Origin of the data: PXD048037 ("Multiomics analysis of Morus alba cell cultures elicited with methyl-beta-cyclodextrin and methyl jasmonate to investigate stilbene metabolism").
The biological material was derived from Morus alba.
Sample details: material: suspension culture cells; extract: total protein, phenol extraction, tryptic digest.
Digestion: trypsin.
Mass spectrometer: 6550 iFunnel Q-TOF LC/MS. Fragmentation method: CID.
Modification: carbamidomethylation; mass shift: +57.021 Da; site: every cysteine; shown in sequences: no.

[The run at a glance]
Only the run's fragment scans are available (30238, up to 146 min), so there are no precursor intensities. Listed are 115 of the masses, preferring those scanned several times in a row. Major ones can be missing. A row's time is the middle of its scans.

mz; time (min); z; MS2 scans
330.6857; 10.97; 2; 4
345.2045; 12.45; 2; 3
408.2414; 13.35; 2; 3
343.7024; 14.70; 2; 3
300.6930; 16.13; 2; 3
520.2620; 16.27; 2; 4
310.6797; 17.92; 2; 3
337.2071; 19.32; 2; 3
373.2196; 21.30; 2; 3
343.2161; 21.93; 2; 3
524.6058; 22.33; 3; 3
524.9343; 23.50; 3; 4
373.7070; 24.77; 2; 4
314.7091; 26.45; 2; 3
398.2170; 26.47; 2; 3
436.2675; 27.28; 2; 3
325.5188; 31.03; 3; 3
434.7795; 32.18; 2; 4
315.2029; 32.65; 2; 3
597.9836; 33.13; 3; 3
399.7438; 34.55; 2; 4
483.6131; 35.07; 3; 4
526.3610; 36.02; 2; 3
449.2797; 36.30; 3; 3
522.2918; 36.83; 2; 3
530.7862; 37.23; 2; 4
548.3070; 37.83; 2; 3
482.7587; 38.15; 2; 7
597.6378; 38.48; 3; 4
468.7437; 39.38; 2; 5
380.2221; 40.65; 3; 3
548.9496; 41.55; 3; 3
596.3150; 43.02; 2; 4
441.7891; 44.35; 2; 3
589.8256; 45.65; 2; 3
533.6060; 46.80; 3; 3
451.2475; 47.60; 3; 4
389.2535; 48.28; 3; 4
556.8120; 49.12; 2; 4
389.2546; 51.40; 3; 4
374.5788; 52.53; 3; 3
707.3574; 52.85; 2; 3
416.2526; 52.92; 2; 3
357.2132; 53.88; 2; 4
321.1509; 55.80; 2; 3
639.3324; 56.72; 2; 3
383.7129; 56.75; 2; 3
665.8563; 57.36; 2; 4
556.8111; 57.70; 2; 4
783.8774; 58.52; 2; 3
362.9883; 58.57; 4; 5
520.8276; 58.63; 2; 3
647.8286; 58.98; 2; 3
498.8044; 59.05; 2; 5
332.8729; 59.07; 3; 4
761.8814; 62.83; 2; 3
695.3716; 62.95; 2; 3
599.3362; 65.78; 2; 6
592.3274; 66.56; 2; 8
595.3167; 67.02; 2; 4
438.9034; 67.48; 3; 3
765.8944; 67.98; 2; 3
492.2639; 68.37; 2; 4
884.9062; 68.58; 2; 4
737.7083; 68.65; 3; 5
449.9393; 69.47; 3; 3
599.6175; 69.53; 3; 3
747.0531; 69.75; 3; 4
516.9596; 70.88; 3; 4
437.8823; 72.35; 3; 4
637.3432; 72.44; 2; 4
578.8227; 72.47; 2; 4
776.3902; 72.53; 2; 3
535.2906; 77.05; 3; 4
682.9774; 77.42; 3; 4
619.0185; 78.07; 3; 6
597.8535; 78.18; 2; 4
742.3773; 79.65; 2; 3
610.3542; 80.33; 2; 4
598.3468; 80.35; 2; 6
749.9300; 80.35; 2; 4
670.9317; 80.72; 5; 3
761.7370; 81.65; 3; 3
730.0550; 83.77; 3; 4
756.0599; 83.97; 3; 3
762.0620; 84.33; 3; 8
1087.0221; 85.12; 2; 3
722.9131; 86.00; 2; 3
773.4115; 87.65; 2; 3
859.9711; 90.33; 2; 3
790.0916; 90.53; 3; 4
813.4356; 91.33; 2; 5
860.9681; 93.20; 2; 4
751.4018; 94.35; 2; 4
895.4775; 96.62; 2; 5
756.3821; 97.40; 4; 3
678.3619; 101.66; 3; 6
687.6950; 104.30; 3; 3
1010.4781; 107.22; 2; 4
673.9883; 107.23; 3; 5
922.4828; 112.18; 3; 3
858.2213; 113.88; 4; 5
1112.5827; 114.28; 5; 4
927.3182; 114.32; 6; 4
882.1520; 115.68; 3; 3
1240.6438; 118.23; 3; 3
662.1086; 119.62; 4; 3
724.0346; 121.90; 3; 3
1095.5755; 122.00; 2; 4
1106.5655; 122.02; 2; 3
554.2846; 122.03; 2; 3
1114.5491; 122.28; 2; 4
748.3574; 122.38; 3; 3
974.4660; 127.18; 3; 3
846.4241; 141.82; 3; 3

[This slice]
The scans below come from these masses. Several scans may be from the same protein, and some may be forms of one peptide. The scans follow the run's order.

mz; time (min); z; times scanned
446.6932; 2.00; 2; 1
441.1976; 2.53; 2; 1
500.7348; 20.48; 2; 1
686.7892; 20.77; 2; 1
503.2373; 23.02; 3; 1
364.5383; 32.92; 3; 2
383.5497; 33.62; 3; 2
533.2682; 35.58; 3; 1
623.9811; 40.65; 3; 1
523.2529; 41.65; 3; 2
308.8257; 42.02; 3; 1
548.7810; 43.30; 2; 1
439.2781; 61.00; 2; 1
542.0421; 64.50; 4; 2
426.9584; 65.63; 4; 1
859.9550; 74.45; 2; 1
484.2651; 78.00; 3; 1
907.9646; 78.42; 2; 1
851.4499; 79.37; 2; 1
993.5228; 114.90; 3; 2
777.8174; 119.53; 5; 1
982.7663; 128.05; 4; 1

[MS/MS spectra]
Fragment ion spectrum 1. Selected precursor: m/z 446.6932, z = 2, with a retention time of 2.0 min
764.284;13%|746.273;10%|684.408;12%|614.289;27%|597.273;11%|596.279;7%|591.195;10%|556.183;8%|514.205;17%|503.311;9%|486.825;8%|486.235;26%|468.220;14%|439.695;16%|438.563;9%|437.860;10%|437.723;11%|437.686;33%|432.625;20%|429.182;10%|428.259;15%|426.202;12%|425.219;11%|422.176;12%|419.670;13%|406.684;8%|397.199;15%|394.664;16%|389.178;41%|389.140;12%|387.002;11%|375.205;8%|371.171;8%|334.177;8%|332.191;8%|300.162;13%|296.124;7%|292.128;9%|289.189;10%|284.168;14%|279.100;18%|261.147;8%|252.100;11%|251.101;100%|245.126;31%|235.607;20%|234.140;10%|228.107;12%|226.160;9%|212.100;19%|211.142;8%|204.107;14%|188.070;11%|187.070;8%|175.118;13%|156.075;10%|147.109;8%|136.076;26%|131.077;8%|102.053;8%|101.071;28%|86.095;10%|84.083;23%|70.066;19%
Peptide call: DYQSDHK
Assignment confidence: 98%
Peak labels: 251.10 -> a2 | 389.18 -> y6^2 | 437.69 -> p-H2O^2 | 101.07 -> immonium Q | 614.29 -> y5 | 486.24 -> y4 | 136.08 -> immonium Y | 279.10 -> b2 | 284.17 -> y2 | 468.22 -> y4-H2O | 389.14 -> b3-H2O | 597.27 -> y5-NH3 | 746.27 -> b6 | 591.20 -> b5-H2O | 596.28 -> y5-H2O

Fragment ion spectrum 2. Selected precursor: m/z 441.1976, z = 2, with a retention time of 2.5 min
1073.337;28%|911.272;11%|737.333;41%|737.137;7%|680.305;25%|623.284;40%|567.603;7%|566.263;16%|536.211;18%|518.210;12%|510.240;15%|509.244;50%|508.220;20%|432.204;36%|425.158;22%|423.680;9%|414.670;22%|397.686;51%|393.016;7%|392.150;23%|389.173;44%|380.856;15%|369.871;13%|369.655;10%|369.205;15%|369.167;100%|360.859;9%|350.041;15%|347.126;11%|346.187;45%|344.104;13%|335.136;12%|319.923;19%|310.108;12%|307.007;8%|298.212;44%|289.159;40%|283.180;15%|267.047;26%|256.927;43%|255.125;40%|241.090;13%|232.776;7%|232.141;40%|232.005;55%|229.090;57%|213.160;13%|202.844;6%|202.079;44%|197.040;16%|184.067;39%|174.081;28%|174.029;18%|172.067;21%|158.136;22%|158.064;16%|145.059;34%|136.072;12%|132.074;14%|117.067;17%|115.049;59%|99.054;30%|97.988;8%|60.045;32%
Peptide call: SGGGGGYGGGR
Assignment confidence: 99%
Peak labels: 369.17 -> y9^2 | 115.05 -> int GG | 229.09 -> int GGGG | 397.69 -> y10^2 | 509.24 -> y5 | 346.19 -> y4 | 389.17 -> y10-NH3^2 | 202.08 -> b3 | 737.33 -> y9 | 255.13 -> y5^2 | 232.14 -> y2 | 623.28 -> y7 | 289.16 -> y3 | 184.07 -> b3-H2O | 145.06 -> b2 | 60.05 -> a1 | 680.31 -> y8 | 536.21 -> b7 | 117.07 -> a2 | 566.26 -> y6 | 241.09 -> b4-H2O | 136.07 -> immonium Y

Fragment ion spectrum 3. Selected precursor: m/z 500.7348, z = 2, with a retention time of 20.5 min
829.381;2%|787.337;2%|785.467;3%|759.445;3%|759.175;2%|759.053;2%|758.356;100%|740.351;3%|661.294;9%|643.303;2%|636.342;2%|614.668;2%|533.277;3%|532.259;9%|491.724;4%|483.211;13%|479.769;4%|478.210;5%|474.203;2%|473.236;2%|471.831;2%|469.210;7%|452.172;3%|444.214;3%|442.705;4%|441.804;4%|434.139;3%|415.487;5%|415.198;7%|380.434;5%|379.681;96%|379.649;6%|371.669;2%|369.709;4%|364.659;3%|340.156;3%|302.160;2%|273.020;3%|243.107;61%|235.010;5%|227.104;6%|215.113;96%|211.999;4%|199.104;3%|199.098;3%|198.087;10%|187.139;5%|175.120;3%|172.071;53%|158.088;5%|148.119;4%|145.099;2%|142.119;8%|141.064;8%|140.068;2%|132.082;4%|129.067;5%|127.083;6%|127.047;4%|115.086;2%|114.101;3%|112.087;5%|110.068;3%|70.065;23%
Peptide call: GGGAPEGNWR
Assignment confidence: 98%
Peak labels: 758.36 -> y6 | 215.11 -> a4 | 379.68 -> y6^2 | 243.11 -> b4 | 172.07 -> b3 | 70.07 -> immonium P | 532.26 -> y4 | 661.29 -> y5 | 469.21 -> b6 | 415.20 -> y7^2 | 112.09 -> immonium R-NH3 | 491.72 -> p-H2O^2 | 175.12 -> y1 | 740.35 -> y6-H2O | 340.16 -> b5 | 829.38 -> y7 | 643.30 -> y5-H2O

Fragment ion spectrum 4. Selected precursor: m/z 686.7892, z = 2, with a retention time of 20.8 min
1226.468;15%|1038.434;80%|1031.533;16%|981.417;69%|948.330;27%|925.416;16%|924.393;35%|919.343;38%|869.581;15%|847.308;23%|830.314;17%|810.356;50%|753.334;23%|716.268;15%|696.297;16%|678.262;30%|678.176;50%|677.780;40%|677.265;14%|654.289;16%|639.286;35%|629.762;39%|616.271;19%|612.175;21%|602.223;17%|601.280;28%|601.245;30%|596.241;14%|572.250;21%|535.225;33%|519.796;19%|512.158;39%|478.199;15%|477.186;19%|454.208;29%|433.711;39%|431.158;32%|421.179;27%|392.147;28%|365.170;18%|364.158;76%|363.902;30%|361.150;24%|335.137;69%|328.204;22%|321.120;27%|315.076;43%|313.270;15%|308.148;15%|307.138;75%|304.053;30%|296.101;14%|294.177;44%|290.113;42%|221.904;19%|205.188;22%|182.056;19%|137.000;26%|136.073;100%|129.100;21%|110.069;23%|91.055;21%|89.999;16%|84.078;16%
Peptide call: GGGYGGGGGGGGGACFK
Assignment confidence: 99%
Peak labels: 136.07 -> immonium Y | 1038.43 -> y13 | 364.16 -> a5 | 307.14 -> a4 | 981.42 -> y12 | 335.14 -> b4 | 810.36 -> y9 | 294.18 -> y2 | 677.78 -> p-H2O^2 | 629.76 -> y15^2 | 919.34 -> b14 | 924.39 -> y11 | 639.29 -> y6 | 431.16 -> b6-H2O | 678.26 -> p-NH3^2 | 601.25 -> y14^2 | 454.21 -> y3 | 392.15 -> b5 | 753.33 -> y8 | 129.10 -> y1-H2O | 602.22 -> b9-H2O | 830.31 -> b13-H2O | 696.30 -> y7 | 1226.47 -> b16 | 716.27 -> b11-H2O | 677.27 -> b10

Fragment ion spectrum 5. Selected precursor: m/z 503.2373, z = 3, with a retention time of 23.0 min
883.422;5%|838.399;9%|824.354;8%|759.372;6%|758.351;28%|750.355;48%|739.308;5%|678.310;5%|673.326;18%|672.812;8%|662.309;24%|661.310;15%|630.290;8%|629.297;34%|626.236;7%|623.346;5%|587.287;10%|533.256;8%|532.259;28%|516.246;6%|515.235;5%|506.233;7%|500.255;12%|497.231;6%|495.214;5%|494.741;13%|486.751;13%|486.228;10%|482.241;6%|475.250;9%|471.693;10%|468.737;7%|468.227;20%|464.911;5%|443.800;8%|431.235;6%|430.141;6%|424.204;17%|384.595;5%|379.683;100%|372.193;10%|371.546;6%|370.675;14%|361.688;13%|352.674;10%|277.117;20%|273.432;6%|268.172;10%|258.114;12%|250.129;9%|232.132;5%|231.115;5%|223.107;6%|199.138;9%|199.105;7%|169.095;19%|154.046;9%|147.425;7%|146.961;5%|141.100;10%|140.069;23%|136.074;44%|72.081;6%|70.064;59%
Peptide call: YSSR[Methyl]GGGAPEGNWR
Assignment confidence: 35%
Peak labels: 379.68 -> y6^2 | 70.06 -> immonium P | 750.36 -> b8 | 136.07 -> immonium Y | 629.30 -> y12^2 | 532.26 -> y4 | 758.35 -> y6 | 169.10 -> int AP | 424.20 -> b9^2 | 661.31 -> y5 | 370.68 -> y6-H2O^2 | 141.10 -> int AP-CO | 475.25 -> y3 | 672.81 -> y13^2 | 497.23 -> p-H2O^3 | 223.11 -> a2 | 515.24 -> y4-NH3

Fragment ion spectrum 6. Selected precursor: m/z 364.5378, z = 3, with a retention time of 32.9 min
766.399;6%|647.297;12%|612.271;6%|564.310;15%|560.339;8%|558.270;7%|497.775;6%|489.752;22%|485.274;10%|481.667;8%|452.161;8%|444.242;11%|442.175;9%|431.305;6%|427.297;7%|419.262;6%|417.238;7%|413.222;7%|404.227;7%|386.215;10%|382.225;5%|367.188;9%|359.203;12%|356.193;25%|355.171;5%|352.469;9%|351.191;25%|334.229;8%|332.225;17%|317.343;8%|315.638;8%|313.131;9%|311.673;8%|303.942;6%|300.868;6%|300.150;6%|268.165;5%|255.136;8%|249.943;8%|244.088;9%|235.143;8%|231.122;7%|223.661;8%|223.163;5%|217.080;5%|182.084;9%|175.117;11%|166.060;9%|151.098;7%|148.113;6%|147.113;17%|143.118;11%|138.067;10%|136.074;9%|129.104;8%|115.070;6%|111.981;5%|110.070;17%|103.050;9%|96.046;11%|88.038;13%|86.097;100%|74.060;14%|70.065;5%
Peptide call: PGLYTDIGKK
Assignment confidence: 90%
Peak labels: 86.10 -> immonium L/I | 332.23 -> y3 | 147.11 -> y1 | 74.06 -> y1^2 | 88.04 -> immonium D | 647.30 -> b6 | 136.07 -> immonium Y | 560.34 -> y5 | 413.22 -> b4-H2O | 497.78 -> y9^2 | 223.16 -> y4^2 | 268.17 -> b3 | 70.07 -> immonium P

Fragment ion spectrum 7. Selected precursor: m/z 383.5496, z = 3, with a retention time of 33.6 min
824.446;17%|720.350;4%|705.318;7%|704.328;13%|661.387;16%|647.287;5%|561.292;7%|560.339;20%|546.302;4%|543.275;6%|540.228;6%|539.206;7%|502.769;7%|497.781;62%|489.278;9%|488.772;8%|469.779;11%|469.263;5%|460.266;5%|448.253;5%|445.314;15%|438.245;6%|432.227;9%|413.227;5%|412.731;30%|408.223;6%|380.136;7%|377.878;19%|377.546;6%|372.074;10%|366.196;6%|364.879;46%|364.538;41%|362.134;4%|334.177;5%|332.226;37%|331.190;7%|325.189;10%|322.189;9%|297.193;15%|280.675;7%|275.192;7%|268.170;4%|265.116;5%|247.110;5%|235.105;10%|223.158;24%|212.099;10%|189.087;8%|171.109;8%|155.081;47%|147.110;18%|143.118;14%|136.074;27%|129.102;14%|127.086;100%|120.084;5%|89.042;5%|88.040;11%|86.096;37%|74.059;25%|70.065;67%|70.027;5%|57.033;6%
Relative to scan 6, the neutral mass is about 57.04 Da heavier. The peaks in common include scan 6's y1, y1^2, y3, y4^2, y5 and y9^2. Shifted by that mass: that scan's b6 to 704.33 (b7 here).
Peptide call: GPGLYTDIGKK
Assignment confidence: 99%
Peak labels: 127.09 -> a2 | 70.07 -> immonium P | 497.78 -> y9^2 | 155.08 -> b2 | 364.54 -> y10^3 | 86.10 -> immonium L/I | 332.23 -> y3 | 412.73 -> y7^2 | 136.07 -> immonium Y | 74.06 -> y1^2 | 223.16 -> y4^2 | 560.34 -> y5 | 377.88 -> p-NH3^3 | 147.11 -> y1 | 824.45 -> y7 | 661.39 -> y6 | 445.31 -> y4 | 297.19 -> a4 | 129.10 -> y1-H2O | 704.33 -> b7 | 88.04 -> immonium D | 212.10 -> b3 | 325.19 -> b4 | 322.19 -> y6-H2O^2 | 489.28 -> y9-NH3^2 | 488.77 -> y9-H2O^2 | 280.68 -> y5^2 | 331.19 -> y6^2 | 377.55 -> p-H2O^3 | 265.12 -> int YT | 334.18 -> int GLY | 469.26 -> y8^2 | 460.27 -> y8-H2O^2 | 546.30 -> y10^2

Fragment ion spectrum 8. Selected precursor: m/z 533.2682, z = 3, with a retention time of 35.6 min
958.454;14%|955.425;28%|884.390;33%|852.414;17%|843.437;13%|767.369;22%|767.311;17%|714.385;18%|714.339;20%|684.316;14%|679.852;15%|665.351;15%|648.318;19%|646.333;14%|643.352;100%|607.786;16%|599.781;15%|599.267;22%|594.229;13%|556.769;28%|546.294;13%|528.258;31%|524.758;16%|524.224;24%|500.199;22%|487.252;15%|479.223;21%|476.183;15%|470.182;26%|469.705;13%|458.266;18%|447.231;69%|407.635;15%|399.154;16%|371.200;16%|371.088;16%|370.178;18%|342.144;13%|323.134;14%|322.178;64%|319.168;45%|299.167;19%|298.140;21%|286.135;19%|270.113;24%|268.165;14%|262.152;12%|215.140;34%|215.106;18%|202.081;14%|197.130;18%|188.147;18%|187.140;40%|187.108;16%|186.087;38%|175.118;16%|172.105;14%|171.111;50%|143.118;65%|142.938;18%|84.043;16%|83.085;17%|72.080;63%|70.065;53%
Peptide call: AVDVTGPDEAPVQGSR
Assignment confidence: 99%
Peak labels: 643.35 -> y6 | 447.23 -> y4 | 143.12 -> a2 | 322.18 -> y6^2 | 72.08 -> immonium V | 70.07 -> immonium P | 171.11 -> b2 | 319.17 -> y3 | 186.09 -> int QG | 884.39 -> b9 | 528.26 -> y10^2 | 556.77 -> y11^2 | 955.43 -> b10 | 298.14 -> int EAP | 714.34 -> y14^2 | 286.14 -> b3 | 648.32 -> y13-NH3^2 | 197.13 -> int PV | 714.39 -> y7 | 175.12 -> y1 | 84.04 -> immonium E-H2O | 268.17 -> int APV | 958.45 -> y9 | 546.29 -> y5 | 843.44 -> y8 | 262.15 -> y2

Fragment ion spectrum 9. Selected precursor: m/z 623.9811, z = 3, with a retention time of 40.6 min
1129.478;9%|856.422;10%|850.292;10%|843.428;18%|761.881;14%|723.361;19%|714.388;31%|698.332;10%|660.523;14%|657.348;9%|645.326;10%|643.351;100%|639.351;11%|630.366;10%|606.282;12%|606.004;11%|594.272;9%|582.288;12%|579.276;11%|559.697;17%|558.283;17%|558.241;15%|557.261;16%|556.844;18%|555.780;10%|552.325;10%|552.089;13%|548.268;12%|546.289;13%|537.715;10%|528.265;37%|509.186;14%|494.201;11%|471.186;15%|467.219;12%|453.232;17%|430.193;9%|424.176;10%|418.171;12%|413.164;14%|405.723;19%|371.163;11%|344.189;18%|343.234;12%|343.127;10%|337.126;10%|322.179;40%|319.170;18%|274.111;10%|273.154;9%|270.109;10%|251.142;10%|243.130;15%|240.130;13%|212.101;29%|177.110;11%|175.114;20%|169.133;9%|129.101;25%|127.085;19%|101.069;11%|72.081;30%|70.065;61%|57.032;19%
Relative to scan 8, this peptide measures about 272.14 Da heavier. Shared peaks include that scan's y3, y5, y6, y6^2, y7, y8 and y10^2. Moved by the same mass: that scan's b3 to 558.28 (b5 here).
Peptide call: TK[Carbamyl]AVDVTGPDEAPVQGSR
Assignment confidence: 80%
Close rivals: [Carbamyl]-TKAVDVTGPDEAPVQGSR [10%]
Localization is not certain.
Peak labels, taking the likeliest candidate: 643.35 -> y6 | 70.07 -> immonium P | 322.18 -> y6^2 | 528.27 -> y10^2 | 714.39 -> y7 | 72.08 -> immonium V | 319.17 -> y3 | 344.19 -> b3 | 843.43 -> y8 | 558.28 -> b5 | 413.16 -> int PDEA | 546.29 -> y5 | 639.35 -> b6-H2O | 101.07 -> immonium Q | 270.11 -> int GPD | 657.35 -> b6 | 273.15 -> b2

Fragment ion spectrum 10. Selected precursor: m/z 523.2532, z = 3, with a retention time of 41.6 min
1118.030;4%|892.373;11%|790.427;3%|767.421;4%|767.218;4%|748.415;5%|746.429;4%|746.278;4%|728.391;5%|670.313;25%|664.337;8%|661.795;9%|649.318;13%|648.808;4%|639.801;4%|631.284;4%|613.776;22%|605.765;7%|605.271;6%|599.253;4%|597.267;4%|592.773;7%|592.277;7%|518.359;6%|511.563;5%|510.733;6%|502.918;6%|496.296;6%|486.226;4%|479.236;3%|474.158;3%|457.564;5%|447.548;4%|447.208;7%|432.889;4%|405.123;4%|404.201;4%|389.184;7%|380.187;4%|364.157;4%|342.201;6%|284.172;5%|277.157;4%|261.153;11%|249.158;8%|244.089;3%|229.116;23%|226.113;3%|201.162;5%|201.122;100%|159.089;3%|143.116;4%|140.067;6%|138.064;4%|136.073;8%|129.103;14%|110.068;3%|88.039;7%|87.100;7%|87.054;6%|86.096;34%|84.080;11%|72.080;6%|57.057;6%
Compared with scan 1, this peptide measures about 675.37 Da heavier. The peaks in common include scan 1's y2, y4 and y6^2.
Peptide call: DLLYK[Carbamyl]DYQSDHK
Assignment confidence: 80%
Peak labels: 201.12 -> a2 | 86.10 -> immonium L/I | 670.31 -> y10^2 | 229.12 -> b2 | 613.78 -> y9^2 | 129.10 -> y1-H2O | 84.08 -> immonium K-NH3 | 892.37 -> y7 | 661.80 -> y10-NH3^2 | 136.07 -> immonium Y | 88.04 -> a1 | 389.18 -> y6^2 | 87.10 -> immonium L/I 13C | 605.27 -> y9-NH3^2 | 342.20 -> b3 | 284.17 -> y2 | 486.23 -> y4 | 597.27 -> y5-NH3 | 110.07 -> immonium H

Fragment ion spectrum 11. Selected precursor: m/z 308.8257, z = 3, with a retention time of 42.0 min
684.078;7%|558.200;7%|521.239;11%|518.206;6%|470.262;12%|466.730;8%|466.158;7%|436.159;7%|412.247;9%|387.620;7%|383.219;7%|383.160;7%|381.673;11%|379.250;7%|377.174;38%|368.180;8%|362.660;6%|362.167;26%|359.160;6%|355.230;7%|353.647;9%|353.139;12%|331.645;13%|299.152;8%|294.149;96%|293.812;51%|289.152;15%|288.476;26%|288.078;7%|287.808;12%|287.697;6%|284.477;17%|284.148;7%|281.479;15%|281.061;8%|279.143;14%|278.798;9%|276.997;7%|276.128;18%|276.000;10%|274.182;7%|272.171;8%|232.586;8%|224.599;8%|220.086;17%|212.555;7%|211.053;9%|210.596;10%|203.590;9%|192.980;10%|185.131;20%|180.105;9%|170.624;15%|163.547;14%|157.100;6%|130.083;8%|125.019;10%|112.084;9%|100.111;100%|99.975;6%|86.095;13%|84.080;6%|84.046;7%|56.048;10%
Peptide call: unknown

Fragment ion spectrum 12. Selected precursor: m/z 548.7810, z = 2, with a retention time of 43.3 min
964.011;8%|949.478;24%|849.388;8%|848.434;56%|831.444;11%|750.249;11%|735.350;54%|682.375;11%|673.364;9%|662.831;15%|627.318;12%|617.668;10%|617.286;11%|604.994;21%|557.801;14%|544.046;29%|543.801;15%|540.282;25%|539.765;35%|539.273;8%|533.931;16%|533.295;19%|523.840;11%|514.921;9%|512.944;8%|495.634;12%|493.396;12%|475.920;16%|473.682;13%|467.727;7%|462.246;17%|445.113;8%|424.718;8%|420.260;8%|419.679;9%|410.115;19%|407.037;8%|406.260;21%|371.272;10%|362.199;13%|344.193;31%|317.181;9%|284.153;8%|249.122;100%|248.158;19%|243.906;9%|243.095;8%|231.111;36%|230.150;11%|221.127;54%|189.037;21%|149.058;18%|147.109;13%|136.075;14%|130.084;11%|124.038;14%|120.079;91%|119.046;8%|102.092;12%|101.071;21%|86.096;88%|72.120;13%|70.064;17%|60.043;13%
Peptide call: FTLSGEVDTK
Assignment confidence: 70%
Peak labels: 249.12 -> b2 | 120.08 -> immonium F | 86.10 -> immonium L/I | 848.43 -> y8 | 221.13 -> a2 | 735.35 -> y7 | 231.11 -> b2-H2O | 539.77 -> p-H2O^2 | 344.19 -> b3-H2O | 949.48 -> y9 | 248.16 -> y2 | 462.25 -> y4 | 147.11 -> y1 | 362.20 -> b3 | 60.04 -> immonium S | 230.15 -> y2-H2O | 130.08 -> y1-NH3 | 617.29 -> b6-H2O | 849.39 -> b8 | 424.72 -> y8^2

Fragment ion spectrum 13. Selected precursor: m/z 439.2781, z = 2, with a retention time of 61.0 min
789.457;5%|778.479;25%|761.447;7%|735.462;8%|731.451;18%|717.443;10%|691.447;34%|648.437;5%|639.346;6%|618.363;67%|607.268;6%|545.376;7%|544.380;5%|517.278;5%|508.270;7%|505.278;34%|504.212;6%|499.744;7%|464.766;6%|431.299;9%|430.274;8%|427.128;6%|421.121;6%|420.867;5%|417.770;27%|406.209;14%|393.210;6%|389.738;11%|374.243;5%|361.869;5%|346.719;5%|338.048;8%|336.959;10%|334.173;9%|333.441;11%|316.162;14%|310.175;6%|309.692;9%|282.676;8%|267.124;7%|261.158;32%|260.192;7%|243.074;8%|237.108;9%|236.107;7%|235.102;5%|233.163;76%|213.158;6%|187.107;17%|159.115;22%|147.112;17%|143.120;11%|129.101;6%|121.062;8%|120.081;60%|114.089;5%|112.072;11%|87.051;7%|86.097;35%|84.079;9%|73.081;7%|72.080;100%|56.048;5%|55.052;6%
Peptide call: VSFLK[Carbamyl]LK
Assignment confidence: 90%
Peak labels: 72.08 -> immonium V | 233.16 -> int FL-CO | 618.36 -> b5 | 120.08 -> immonium F | 86.10 -> immonium L/I | 691.45 -> y5 | 261.16 -> int FL | 778.48 -> y6 | 159.12 -> a2 | 731.45 -> b6 | 147.11 -> y1 | 187.11 -> b2 | 316.16 -> b3-H2O | 389.74 -> y6^2 | 84.08 -> immonium K-NH3 | 431.30 -> y3 | 334.17 -> b3 | 430.27 -> p-H2O^2 | 260.19 -> y2 | 761.45 -> y6-NH3 | 129.10 -> y1-H2O | 544.38 -> y4

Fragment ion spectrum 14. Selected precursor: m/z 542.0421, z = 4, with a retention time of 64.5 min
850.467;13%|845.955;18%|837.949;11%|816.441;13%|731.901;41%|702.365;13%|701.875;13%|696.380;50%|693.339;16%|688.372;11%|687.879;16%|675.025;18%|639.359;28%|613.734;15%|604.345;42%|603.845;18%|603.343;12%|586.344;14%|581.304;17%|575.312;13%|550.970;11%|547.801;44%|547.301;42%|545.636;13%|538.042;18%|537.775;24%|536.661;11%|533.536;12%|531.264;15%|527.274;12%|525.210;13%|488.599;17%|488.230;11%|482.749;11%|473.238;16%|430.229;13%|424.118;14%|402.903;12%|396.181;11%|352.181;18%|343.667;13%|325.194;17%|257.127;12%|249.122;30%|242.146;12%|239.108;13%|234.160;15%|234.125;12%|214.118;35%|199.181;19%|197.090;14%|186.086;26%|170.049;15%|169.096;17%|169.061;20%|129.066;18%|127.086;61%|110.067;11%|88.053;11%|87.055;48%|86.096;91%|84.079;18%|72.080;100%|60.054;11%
Peptide call: VNNFGK[Carbamyl]ANALIQHEWRPK
Assignment confidence: 40%
Peak labels: 72.08 -> immonium V | 86.10 -> immonium L/I | 696.38 -> y11^2 | 87.06 -> immonium N | 547.80 -> y8^2 13C | 547.30 -> y8^2 | 731.90 -> y12^2 | 214.12 -> b2 | 639.36 -> y10^2 | 537.78 -> p-NH3^4 | 603.85 -> y9^2 | 352.18 -> b6^2 | 845.96 -> y14^2 | 687.88 -> y11-NH3^2 | 586.34 -> y4 | 197.09 -> b2-NH3 | 343.67 -> b6-NH3^2 | 257.13 -> int ANA | 402.90 -> y9^3 | 527.27 -> b14^3

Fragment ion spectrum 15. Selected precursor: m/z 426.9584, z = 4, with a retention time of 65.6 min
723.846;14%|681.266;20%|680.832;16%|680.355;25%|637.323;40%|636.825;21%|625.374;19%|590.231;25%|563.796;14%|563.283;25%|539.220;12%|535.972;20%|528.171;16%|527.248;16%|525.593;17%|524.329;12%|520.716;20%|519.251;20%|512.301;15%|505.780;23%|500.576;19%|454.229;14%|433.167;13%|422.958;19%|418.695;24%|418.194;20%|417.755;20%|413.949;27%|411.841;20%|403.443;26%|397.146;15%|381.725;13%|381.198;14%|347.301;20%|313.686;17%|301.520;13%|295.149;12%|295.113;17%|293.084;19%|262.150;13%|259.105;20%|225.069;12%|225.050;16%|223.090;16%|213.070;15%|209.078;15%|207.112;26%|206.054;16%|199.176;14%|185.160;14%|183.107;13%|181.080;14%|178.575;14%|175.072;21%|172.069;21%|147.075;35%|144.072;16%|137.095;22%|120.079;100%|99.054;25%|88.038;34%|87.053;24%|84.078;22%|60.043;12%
Peptide call: NGSSSFDFTHILHSR
Assignment confidence: 99%
Peak labels: 120.08 -> immonium F | 88.04 -> immonium D | 563.28 -> y9^2 | 680.36 -> y11^2 | 505.78 -> y8^2 | 172.07 -> b2 | 636.83 -> y10^2 | 259.11 -> b3 | 625.37 -> y5 | 512.30 -> y4 | 381.20 -> y3-H2O | 723.85 -> y12^2 | 262.15 -> y2 | 381.73 -> y6^2 | 433.17 -> b5 | 60.04 -> immonium S

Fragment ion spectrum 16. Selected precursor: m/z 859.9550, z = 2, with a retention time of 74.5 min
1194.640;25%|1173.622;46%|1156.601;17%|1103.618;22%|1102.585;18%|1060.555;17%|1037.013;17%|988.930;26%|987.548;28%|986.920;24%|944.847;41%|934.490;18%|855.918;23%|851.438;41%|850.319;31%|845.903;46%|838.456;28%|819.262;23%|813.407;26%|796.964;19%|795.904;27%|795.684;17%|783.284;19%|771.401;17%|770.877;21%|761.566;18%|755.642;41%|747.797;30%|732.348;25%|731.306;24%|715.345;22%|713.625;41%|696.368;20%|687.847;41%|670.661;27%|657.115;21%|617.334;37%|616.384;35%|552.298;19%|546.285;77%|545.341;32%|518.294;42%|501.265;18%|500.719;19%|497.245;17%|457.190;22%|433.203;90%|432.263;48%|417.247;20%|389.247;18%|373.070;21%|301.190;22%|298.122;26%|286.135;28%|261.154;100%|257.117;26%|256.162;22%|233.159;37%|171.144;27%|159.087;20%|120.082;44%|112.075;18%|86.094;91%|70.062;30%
Peptide call: GDLFLADVNTQLK[Carbamyl]NK
Assignment confidence: 90%
Peak labels: 261.15 -> y2 | 86.09 -> immonium L/I | 433.20 -> b4 | 546.29 -> b5 | 432.26 -> y3 | 1173.62 -> y10 | 120.08 -> immonium F | 518.29 -> a5 | 851.44 -> p-NH3^2 | 617.33 -> b6 | 545.34 -> y4 | 987.55 -> y8 | 286.14 -> b3 | 813.41 -> b8-H2O | 732.35 -> b7 | 1102.59 -> y9 | 1156.60 -> y10-NH3

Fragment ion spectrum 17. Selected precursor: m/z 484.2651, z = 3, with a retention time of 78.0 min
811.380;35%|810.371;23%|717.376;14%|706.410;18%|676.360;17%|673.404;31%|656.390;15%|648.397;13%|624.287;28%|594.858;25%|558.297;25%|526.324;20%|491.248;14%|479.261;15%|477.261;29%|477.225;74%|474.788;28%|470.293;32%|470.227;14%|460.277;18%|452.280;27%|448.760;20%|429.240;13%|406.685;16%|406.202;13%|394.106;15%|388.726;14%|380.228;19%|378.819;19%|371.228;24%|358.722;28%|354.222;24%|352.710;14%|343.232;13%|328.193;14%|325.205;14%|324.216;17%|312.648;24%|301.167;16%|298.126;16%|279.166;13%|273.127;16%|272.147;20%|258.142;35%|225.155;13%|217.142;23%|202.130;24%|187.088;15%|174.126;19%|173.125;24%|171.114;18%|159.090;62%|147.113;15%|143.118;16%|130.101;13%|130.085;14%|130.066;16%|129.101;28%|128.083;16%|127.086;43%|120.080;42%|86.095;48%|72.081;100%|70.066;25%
Peptide call: VTGIVK[Carbamyl]WFSDQK
Assignment confidence: 85%
Peak labels: 72.08 -> immonium V | 477.23 -> y4 | 159.09 -> immonium W | 86.10 -> immonium L/I | 120.08 -> immonium F | 258.14 -> b3 | 470.29 -> b5 | 129.10 -> y1-H2O | 624.29 -> y5 | 452.28 -> b5-H2O | 312.65 -> y5^2 | 173.13 -> a2 | 371.23 -> b4 | 810.37 -> y6 | 676.36 -> y11^2 | 147.11 -> y1 | 187.09 -> y3-NH3^2 | 479.26 -> b8-NH3^2 | 491.25 -> y7^2 | 130.09 -> y1-NH3 | 343.23 -> a4

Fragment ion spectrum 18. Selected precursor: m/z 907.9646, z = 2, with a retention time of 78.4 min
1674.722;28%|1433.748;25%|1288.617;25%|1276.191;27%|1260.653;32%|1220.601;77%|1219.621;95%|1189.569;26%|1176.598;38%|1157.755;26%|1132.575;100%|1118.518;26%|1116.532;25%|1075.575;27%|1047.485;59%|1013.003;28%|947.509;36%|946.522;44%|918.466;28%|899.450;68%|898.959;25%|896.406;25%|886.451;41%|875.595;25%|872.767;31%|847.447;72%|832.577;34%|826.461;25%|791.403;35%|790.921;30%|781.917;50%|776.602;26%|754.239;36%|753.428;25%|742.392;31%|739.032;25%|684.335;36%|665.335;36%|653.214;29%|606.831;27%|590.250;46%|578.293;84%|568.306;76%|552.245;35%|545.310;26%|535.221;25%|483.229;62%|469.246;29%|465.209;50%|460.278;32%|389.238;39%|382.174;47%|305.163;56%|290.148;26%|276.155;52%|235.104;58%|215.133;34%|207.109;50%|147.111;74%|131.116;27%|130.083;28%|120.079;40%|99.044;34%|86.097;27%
Peptide call: SFFTLSGEVDTK[Carbamyl]AIEK
Assignment confidence: 90%
Peak labels: 1132.58 -> y10 | 1219.62 -> y11 | 578.29 -> b5-H2O | 147.11 -> y1 | 847.45 -> y7 | 899.45 -> p-NH3^2 | 483.23 -> b4 | 235.10 -> b2 | 276.16 -> y2 | 781.92 -> y14-H2O^2 | 207.11 -> a2 | 465.21 -> b4-H2O | 382.17 -> b3 | 946.52 -> y8 | 120.08 -> immonium F | 389.24 -> y3 | 665.34 -> b6-H2O | 460.28 -> y4 | 790.92 -> y14^2 | 1075.58 -> y9 | 86.10 -> immonium L/I | 898.96 -> p-H2O^2 | 1433.75 -> y13

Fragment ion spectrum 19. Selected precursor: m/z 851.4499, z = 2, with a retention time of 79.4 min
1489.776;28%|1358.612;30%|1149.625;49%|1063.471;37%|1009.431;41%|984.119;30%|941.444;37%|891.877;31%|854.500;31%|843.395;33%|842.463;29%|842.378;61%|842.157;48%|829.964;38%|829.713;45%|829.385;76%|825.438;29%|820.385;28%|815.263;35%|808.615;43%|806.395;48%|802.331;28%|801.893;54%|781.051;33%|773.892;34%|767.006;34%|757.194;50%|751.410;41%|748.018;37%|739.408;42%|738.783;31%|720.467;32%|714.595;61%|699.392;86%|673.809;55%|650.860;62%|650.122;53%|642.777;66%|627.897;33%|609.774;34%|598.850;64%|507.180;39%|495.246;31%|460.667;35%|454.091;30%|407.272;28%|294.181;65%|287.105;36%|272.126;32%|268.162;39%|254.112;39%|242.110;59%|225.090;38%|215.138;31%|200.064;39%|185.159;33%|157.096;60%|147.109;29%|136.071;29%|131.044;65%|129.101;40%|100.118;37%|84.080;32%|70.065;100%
Peptide call: [Carbamyl]-SSSPSQTIEHVVLFK
Assignment confidence: 30%
Peak labels: 70.07 -> immonium P | 699.39 -> y12^2 | 131.04 -> b1 | 294.18 -> y2 | 650.86 -> y11^2 | 129.10 -> y1-H2O | 200.06 -> b2-H2O | 84.08 -> immonium K-NH3 | 407.27 -> y3

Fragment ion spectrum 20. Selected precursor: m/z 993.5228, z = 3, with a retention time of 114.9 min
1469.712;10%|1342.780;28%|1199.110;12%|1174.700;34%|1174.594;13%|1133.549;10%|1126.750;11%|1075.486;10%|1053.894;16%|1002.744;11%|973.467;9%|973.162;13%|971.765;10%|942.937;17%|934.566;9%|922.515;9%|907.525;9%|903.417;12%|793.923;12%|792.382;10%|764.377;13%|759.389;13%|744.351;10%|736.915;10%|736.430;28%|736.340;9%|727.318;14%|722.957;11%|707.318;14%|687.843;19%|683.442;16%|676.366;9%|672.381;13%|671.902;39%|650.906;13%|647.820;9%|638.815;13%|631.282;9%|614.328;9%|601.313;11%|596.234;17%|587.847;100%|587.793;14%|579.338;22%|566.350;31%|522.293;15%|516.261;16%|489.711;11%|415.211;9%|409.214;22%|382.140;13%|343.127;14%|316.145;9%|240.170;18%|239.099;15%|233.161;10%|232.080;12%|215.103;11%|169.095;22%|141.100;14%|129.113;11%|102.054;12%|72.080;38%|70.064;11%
Peptide call: VDTNSNLFTTVTVDEPAPGLK[Carbamyl]TILSFR
Assignment confidence: 40%
Peak labels: 587.85 -> y10^2 | 671.90 -> y12^2 | 72.08 -> immonium V | 1174.70 -> y10 | 736.43 -> y6 | 1342.78 -> y12 | 579.34 -> y10-NH3^2 | 409.21 -> y3 | 169.10 -> int PA | 522.29 -> y4 | 141.10 -> int PA-CO | 727.32 -> b7-NH3 | 1174.59 -> b11-H2O | 102.05 -> immonium E | 793.92 -> y14^2 | 129.11 -> immonium R | 70.06 -> immonium P | 215.10 -> b2 | 744.35 -> b7 | 1075.49 -> b10-H2O | 907.53 -> y7 | 316.15 -> b3

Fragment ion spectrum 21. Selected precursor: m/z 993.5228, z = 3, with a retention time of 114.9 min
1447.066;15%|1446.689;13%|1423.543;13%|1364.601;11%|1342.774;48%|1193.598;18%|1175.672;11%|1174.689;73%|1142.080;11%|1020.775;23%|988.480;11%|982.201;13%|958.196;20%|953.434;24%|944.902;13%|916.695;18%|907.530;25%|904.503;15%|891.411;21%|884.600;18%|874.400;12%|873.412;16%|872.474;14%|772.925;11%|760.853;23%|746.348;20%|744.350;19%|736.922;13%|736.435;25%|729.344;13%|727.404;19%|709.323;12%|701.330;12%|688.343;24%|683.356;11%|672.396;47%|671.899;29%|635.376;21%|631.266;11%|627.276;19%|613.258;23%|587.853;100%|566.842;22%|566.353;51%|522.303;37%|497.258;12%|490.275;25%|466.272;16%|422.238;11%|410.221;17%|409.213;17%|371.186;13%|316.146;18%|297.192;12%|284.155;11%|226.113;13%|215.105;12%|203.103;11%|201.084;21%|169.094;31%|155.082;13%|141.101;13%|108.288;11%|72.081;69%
Peptide call: VDTNSNLFTTVTVDEPAPGLK[Carbamyl]TILSFR
Assignment confidence: 40%
Peak labels: 587.85 -> y10^2 | 1174.69 -> y10 | 72.08 -> immonium V | 1342.77 -> y12 | 672.40 -> y12^2 13C | 522.30 -> y4 | 671.90 -> y12^2 | 907.53 -> y7 | 736.44 -> y6 | 613.26 -> b6-H2O | 635.38 -> y5 | 891.41 -> b8 | 744.35 -> b7 | 727.40 -> y13-H2O^2 | 316.15 -> b3 | 409.21 -> y3 | 873.41 -> b8-H2O | 155.08 -> int PG | 874.40 -> b8-NH3 | 215.11 -> b2 | 203.10 -> int TT | 631.27 -> b6

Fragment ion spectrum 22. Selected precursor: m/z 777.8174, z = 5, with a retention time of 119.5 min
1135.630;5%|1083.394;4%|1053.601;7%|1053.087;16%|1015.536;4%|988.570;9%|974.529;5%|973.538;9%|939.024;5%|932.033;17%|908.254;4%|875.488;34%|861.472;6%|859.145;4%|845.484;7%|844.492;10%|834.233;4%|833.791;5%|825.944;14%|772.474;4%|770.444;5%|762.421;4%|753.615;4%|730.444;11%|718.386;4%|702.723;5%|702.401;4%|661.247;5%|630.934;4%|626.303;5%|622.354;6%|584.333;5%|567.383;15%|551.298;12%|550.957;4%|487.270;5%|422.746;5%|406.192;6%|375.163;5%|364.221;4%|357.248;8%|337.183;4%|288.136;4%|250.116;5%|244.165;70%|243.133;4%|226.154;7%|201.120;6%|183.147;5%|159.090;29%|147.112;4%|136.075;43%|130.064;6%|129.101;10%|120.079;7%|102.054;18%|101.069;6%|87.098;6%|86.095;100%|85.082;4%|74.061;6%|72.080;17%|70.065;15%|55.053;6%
Peptide call: VPVLVHHDKPLAESQVILEYIDETWENYPILPK
Assignment confidence: 90%
Peak labels: 86.10 -> immonium L/I | 244.17 -> y2 | 136.08 -> immonium Y | 875.49 -> b16^2 | 159.09 -> immonium W | 102.05 -> immonium E | 72.08 -> immonium V | 932.03 -> b17^2 | 1053.09 -> b19^2 | 70.07 -> immonium P | 567.38 -> y5 | 825.94 -> b15^2 | 730.44 -> y6 | 844.49 -> y7 | 129.10 -> y1-H2O | 973.54 -> y8 | 988.57 -> b18^2 | 357.25 -> y3 | 226.15 -> y2-H2O | 74.06 -> y1^2 | 101.07 -> immonium Q | 87.10 -> immonium L/I 13C | 422.75 -> y7^2 | 487.27 -> y8^2 | 375.16 -> int NYP | 147.11 -> y1 | 243.13 -> int LE | 702.40 -> b19^3 | 288.14 -> int TW

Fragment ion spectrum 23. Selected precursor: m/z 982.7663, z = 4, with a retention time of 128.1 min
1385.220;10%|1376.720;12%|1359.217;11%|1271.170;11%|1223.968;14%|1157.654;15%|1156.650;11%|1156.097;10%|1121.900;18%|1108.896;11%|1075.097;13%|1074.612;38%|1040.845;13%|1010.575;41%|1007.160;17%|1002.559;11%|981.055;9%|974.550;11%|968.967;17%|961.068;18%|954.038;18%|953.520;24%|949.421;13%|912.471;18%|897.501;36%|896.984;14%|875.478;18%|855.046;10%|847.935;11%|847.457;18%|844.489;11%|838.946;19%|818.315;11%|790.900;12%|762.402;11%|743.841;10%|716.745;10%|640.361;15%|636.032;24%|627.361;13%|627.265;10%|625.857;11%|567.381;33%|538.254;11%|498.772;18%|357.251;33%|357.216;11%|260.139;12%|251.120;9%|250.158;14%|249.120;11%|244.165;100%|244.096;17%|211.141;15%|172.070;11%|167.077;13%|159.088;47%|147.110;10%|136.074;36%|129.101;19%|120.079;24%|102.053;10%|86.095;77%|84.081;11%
Peptide call: VPVLVHHDK[Carbamyl]PLAESQVILEYIDETWENYPILPK
Assignment confidence: 25%
Peak labels: 244.17 -> y2 | 86.10 -> immonium L/I | 1074.61 -> b19^2 | 897.50 -> b8 | 136.07 -> immonium Y | 567.38 -> y5 | 357.25 -> y3 | 953.52 -> b17^2 | 636.03 -> b17^3 | 838.95 -> b15-NH3^2 | 129.10 -> y1-H2O | 847.46 -> b15^2 | 211.14 -> int PL | 896.98 -> b16^2 | 1376.72 -> b24-NH3^2 | 84.08 -> immonium K-NH3 | 844.49 -> y7 | 357.22 -> y6-NH3^2 | 716.75 -> b19^3 | 147.11 -> y1 | 1385.22 -> b24^2

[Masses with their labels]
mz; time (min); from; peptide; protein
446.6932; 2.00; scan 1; DYQSDHK; Mitochondrial outer membrane protein porin of 34 kDa (W9QZM5)
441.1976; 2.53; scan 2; SGGGGGYGGGR; Glycine-rich RNA-binding protein 7 (W9QGZ6)
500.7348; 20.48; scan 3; GGGAPEGNWR; Glycine-rich RNA-binding protein 7 (W9QGZ6)
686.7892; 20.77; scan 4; GGGYGGGGGGGGGACFK; Glycine-rich protein 2b (W9QKF3)
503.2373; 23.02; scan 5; YSSR[Methyl]GGGAPEGNWR (only a guess); Glycine-rich RNA-binding protein 7 (W9QGZ6), if the peptide is right
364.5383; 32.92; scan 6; PGLYTDIGKK; Mitochondrial outer membrane protein porin of 34 kDa (W9QZM5)
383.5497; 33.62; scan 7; GPGLYTDIGKK; Mitochondrial outer membrane protein porin of 34 kDa (W9QZM5)
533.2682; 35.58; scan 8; AVDVTGPDEAPVQGSR; Glycine-rich protein 2b (W9QKF3)
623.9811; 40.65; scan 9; TK[Carbamyl]AVDVTGPDEAPVQGSR (site uncertain); Glycine-rich protein 2b (W9QKF3)
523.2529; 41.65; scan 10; DLLYK[Carbamyl]DYQSDHK (uncertain); Mitochondrial outer membrane protein porin of 34 kDa (W9QZM5), if the peptide is right
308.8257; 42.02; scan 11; no label; -
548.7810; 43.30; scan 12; FTLSGEVDTK (uncertain); Mitochondrial outer membrane protein porin of 34 kDa (W9QZM5), if the peptide is right
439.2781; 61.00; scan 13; VSFLK[Carbamyl]LK; Stress-response A/B barrel domain-containing protein (W9QUV7)
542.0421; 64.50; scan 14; VNNFGK[Carbamyl]ANALIQHEWRPK (only a guess); Mitochondrial outer membrane protein porin of 34 kDa (W9QZM5), if the peptide is right
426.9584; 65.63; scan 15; NGSSSFDFTHILHSR; Stress-response A/B barrel domain-containing protein (W9QUV7)
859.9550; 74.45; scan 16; GDLFLADVNTQLK[Carbamyl]NK; Mitochondrial outer membrane protein porin of 34 kDa (W9QZM5)
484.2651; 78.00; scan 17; VTGIVK[Carbamyl]WFSDQK; Glycine-rich protein 2b (W9QKF3)
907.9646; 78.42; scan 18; SFFTLSGEVDTK[Carbamyl]AIEK; Mitochondrial outer membrane protein porin of 34 kDa (W9QZM5)
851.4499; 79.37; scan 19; [Carbamyl]-SSSPSQTIEHVVLFK (only a guess); Stress-response A/B barrel domain-containing protein (W9QUV7), if the peptide is right
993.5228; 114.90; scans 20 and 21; VDTNSNLFTTVTVDEPAPGLK[Carbamyl]TILSFR (only a guess); Mitochondrial outer membrane protein porin of 34 kDa (W9QZM5), if the peptide is right
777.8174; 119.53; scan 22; VPVLVHHDKPLAESQVILEYIDETWENYPILPK; glutathione transferase (W9RGX0)
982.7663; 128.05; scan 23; VPVLVHHDK[Carbamyl]PLAESQVILEYIDETWENYPILPK (only a guess); glutathione transferase (W9RGX0), if the peptide is right

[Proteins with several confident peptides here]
- Scans 1, 6, 7, 16 and 18: 5 peptides of Mitochondrial outer membrane protein porin of 34 kDa (L484_001516, W9QZM5, Morus notabilis). These scans cover residues 4-14, 22-28, 49-63 and 249-264 of its 276 residues. Scans 10, 12, 14, 20 and 21 may belong here too.
- Scans 2 and 3: 2 peptides of Glycine-rich RNA-binding protein 7 (L484_018550, W9QGZ6, Morus notabilis). These scans cover residues 116-126 and 173-182 of its 183 residues. Scan 5 may belong here too.
- Scans 4, 8, 9 and 17: 4 peptides of Glycine-rich protein 2b (L484_024979, W9QKF3, Morus notabilis). These scans cover residues 5-16, 63-80 and 124-140 of its 195 residues.
- Scans 13 and 15: 2 peptides of Stress-response A/B barrel domain-containing protein (L484_027359, W9QUV7, Morus notabilis). These scans cover residues 53-67 and 122-128 of its 223 residues. Scan 19 may belong here too.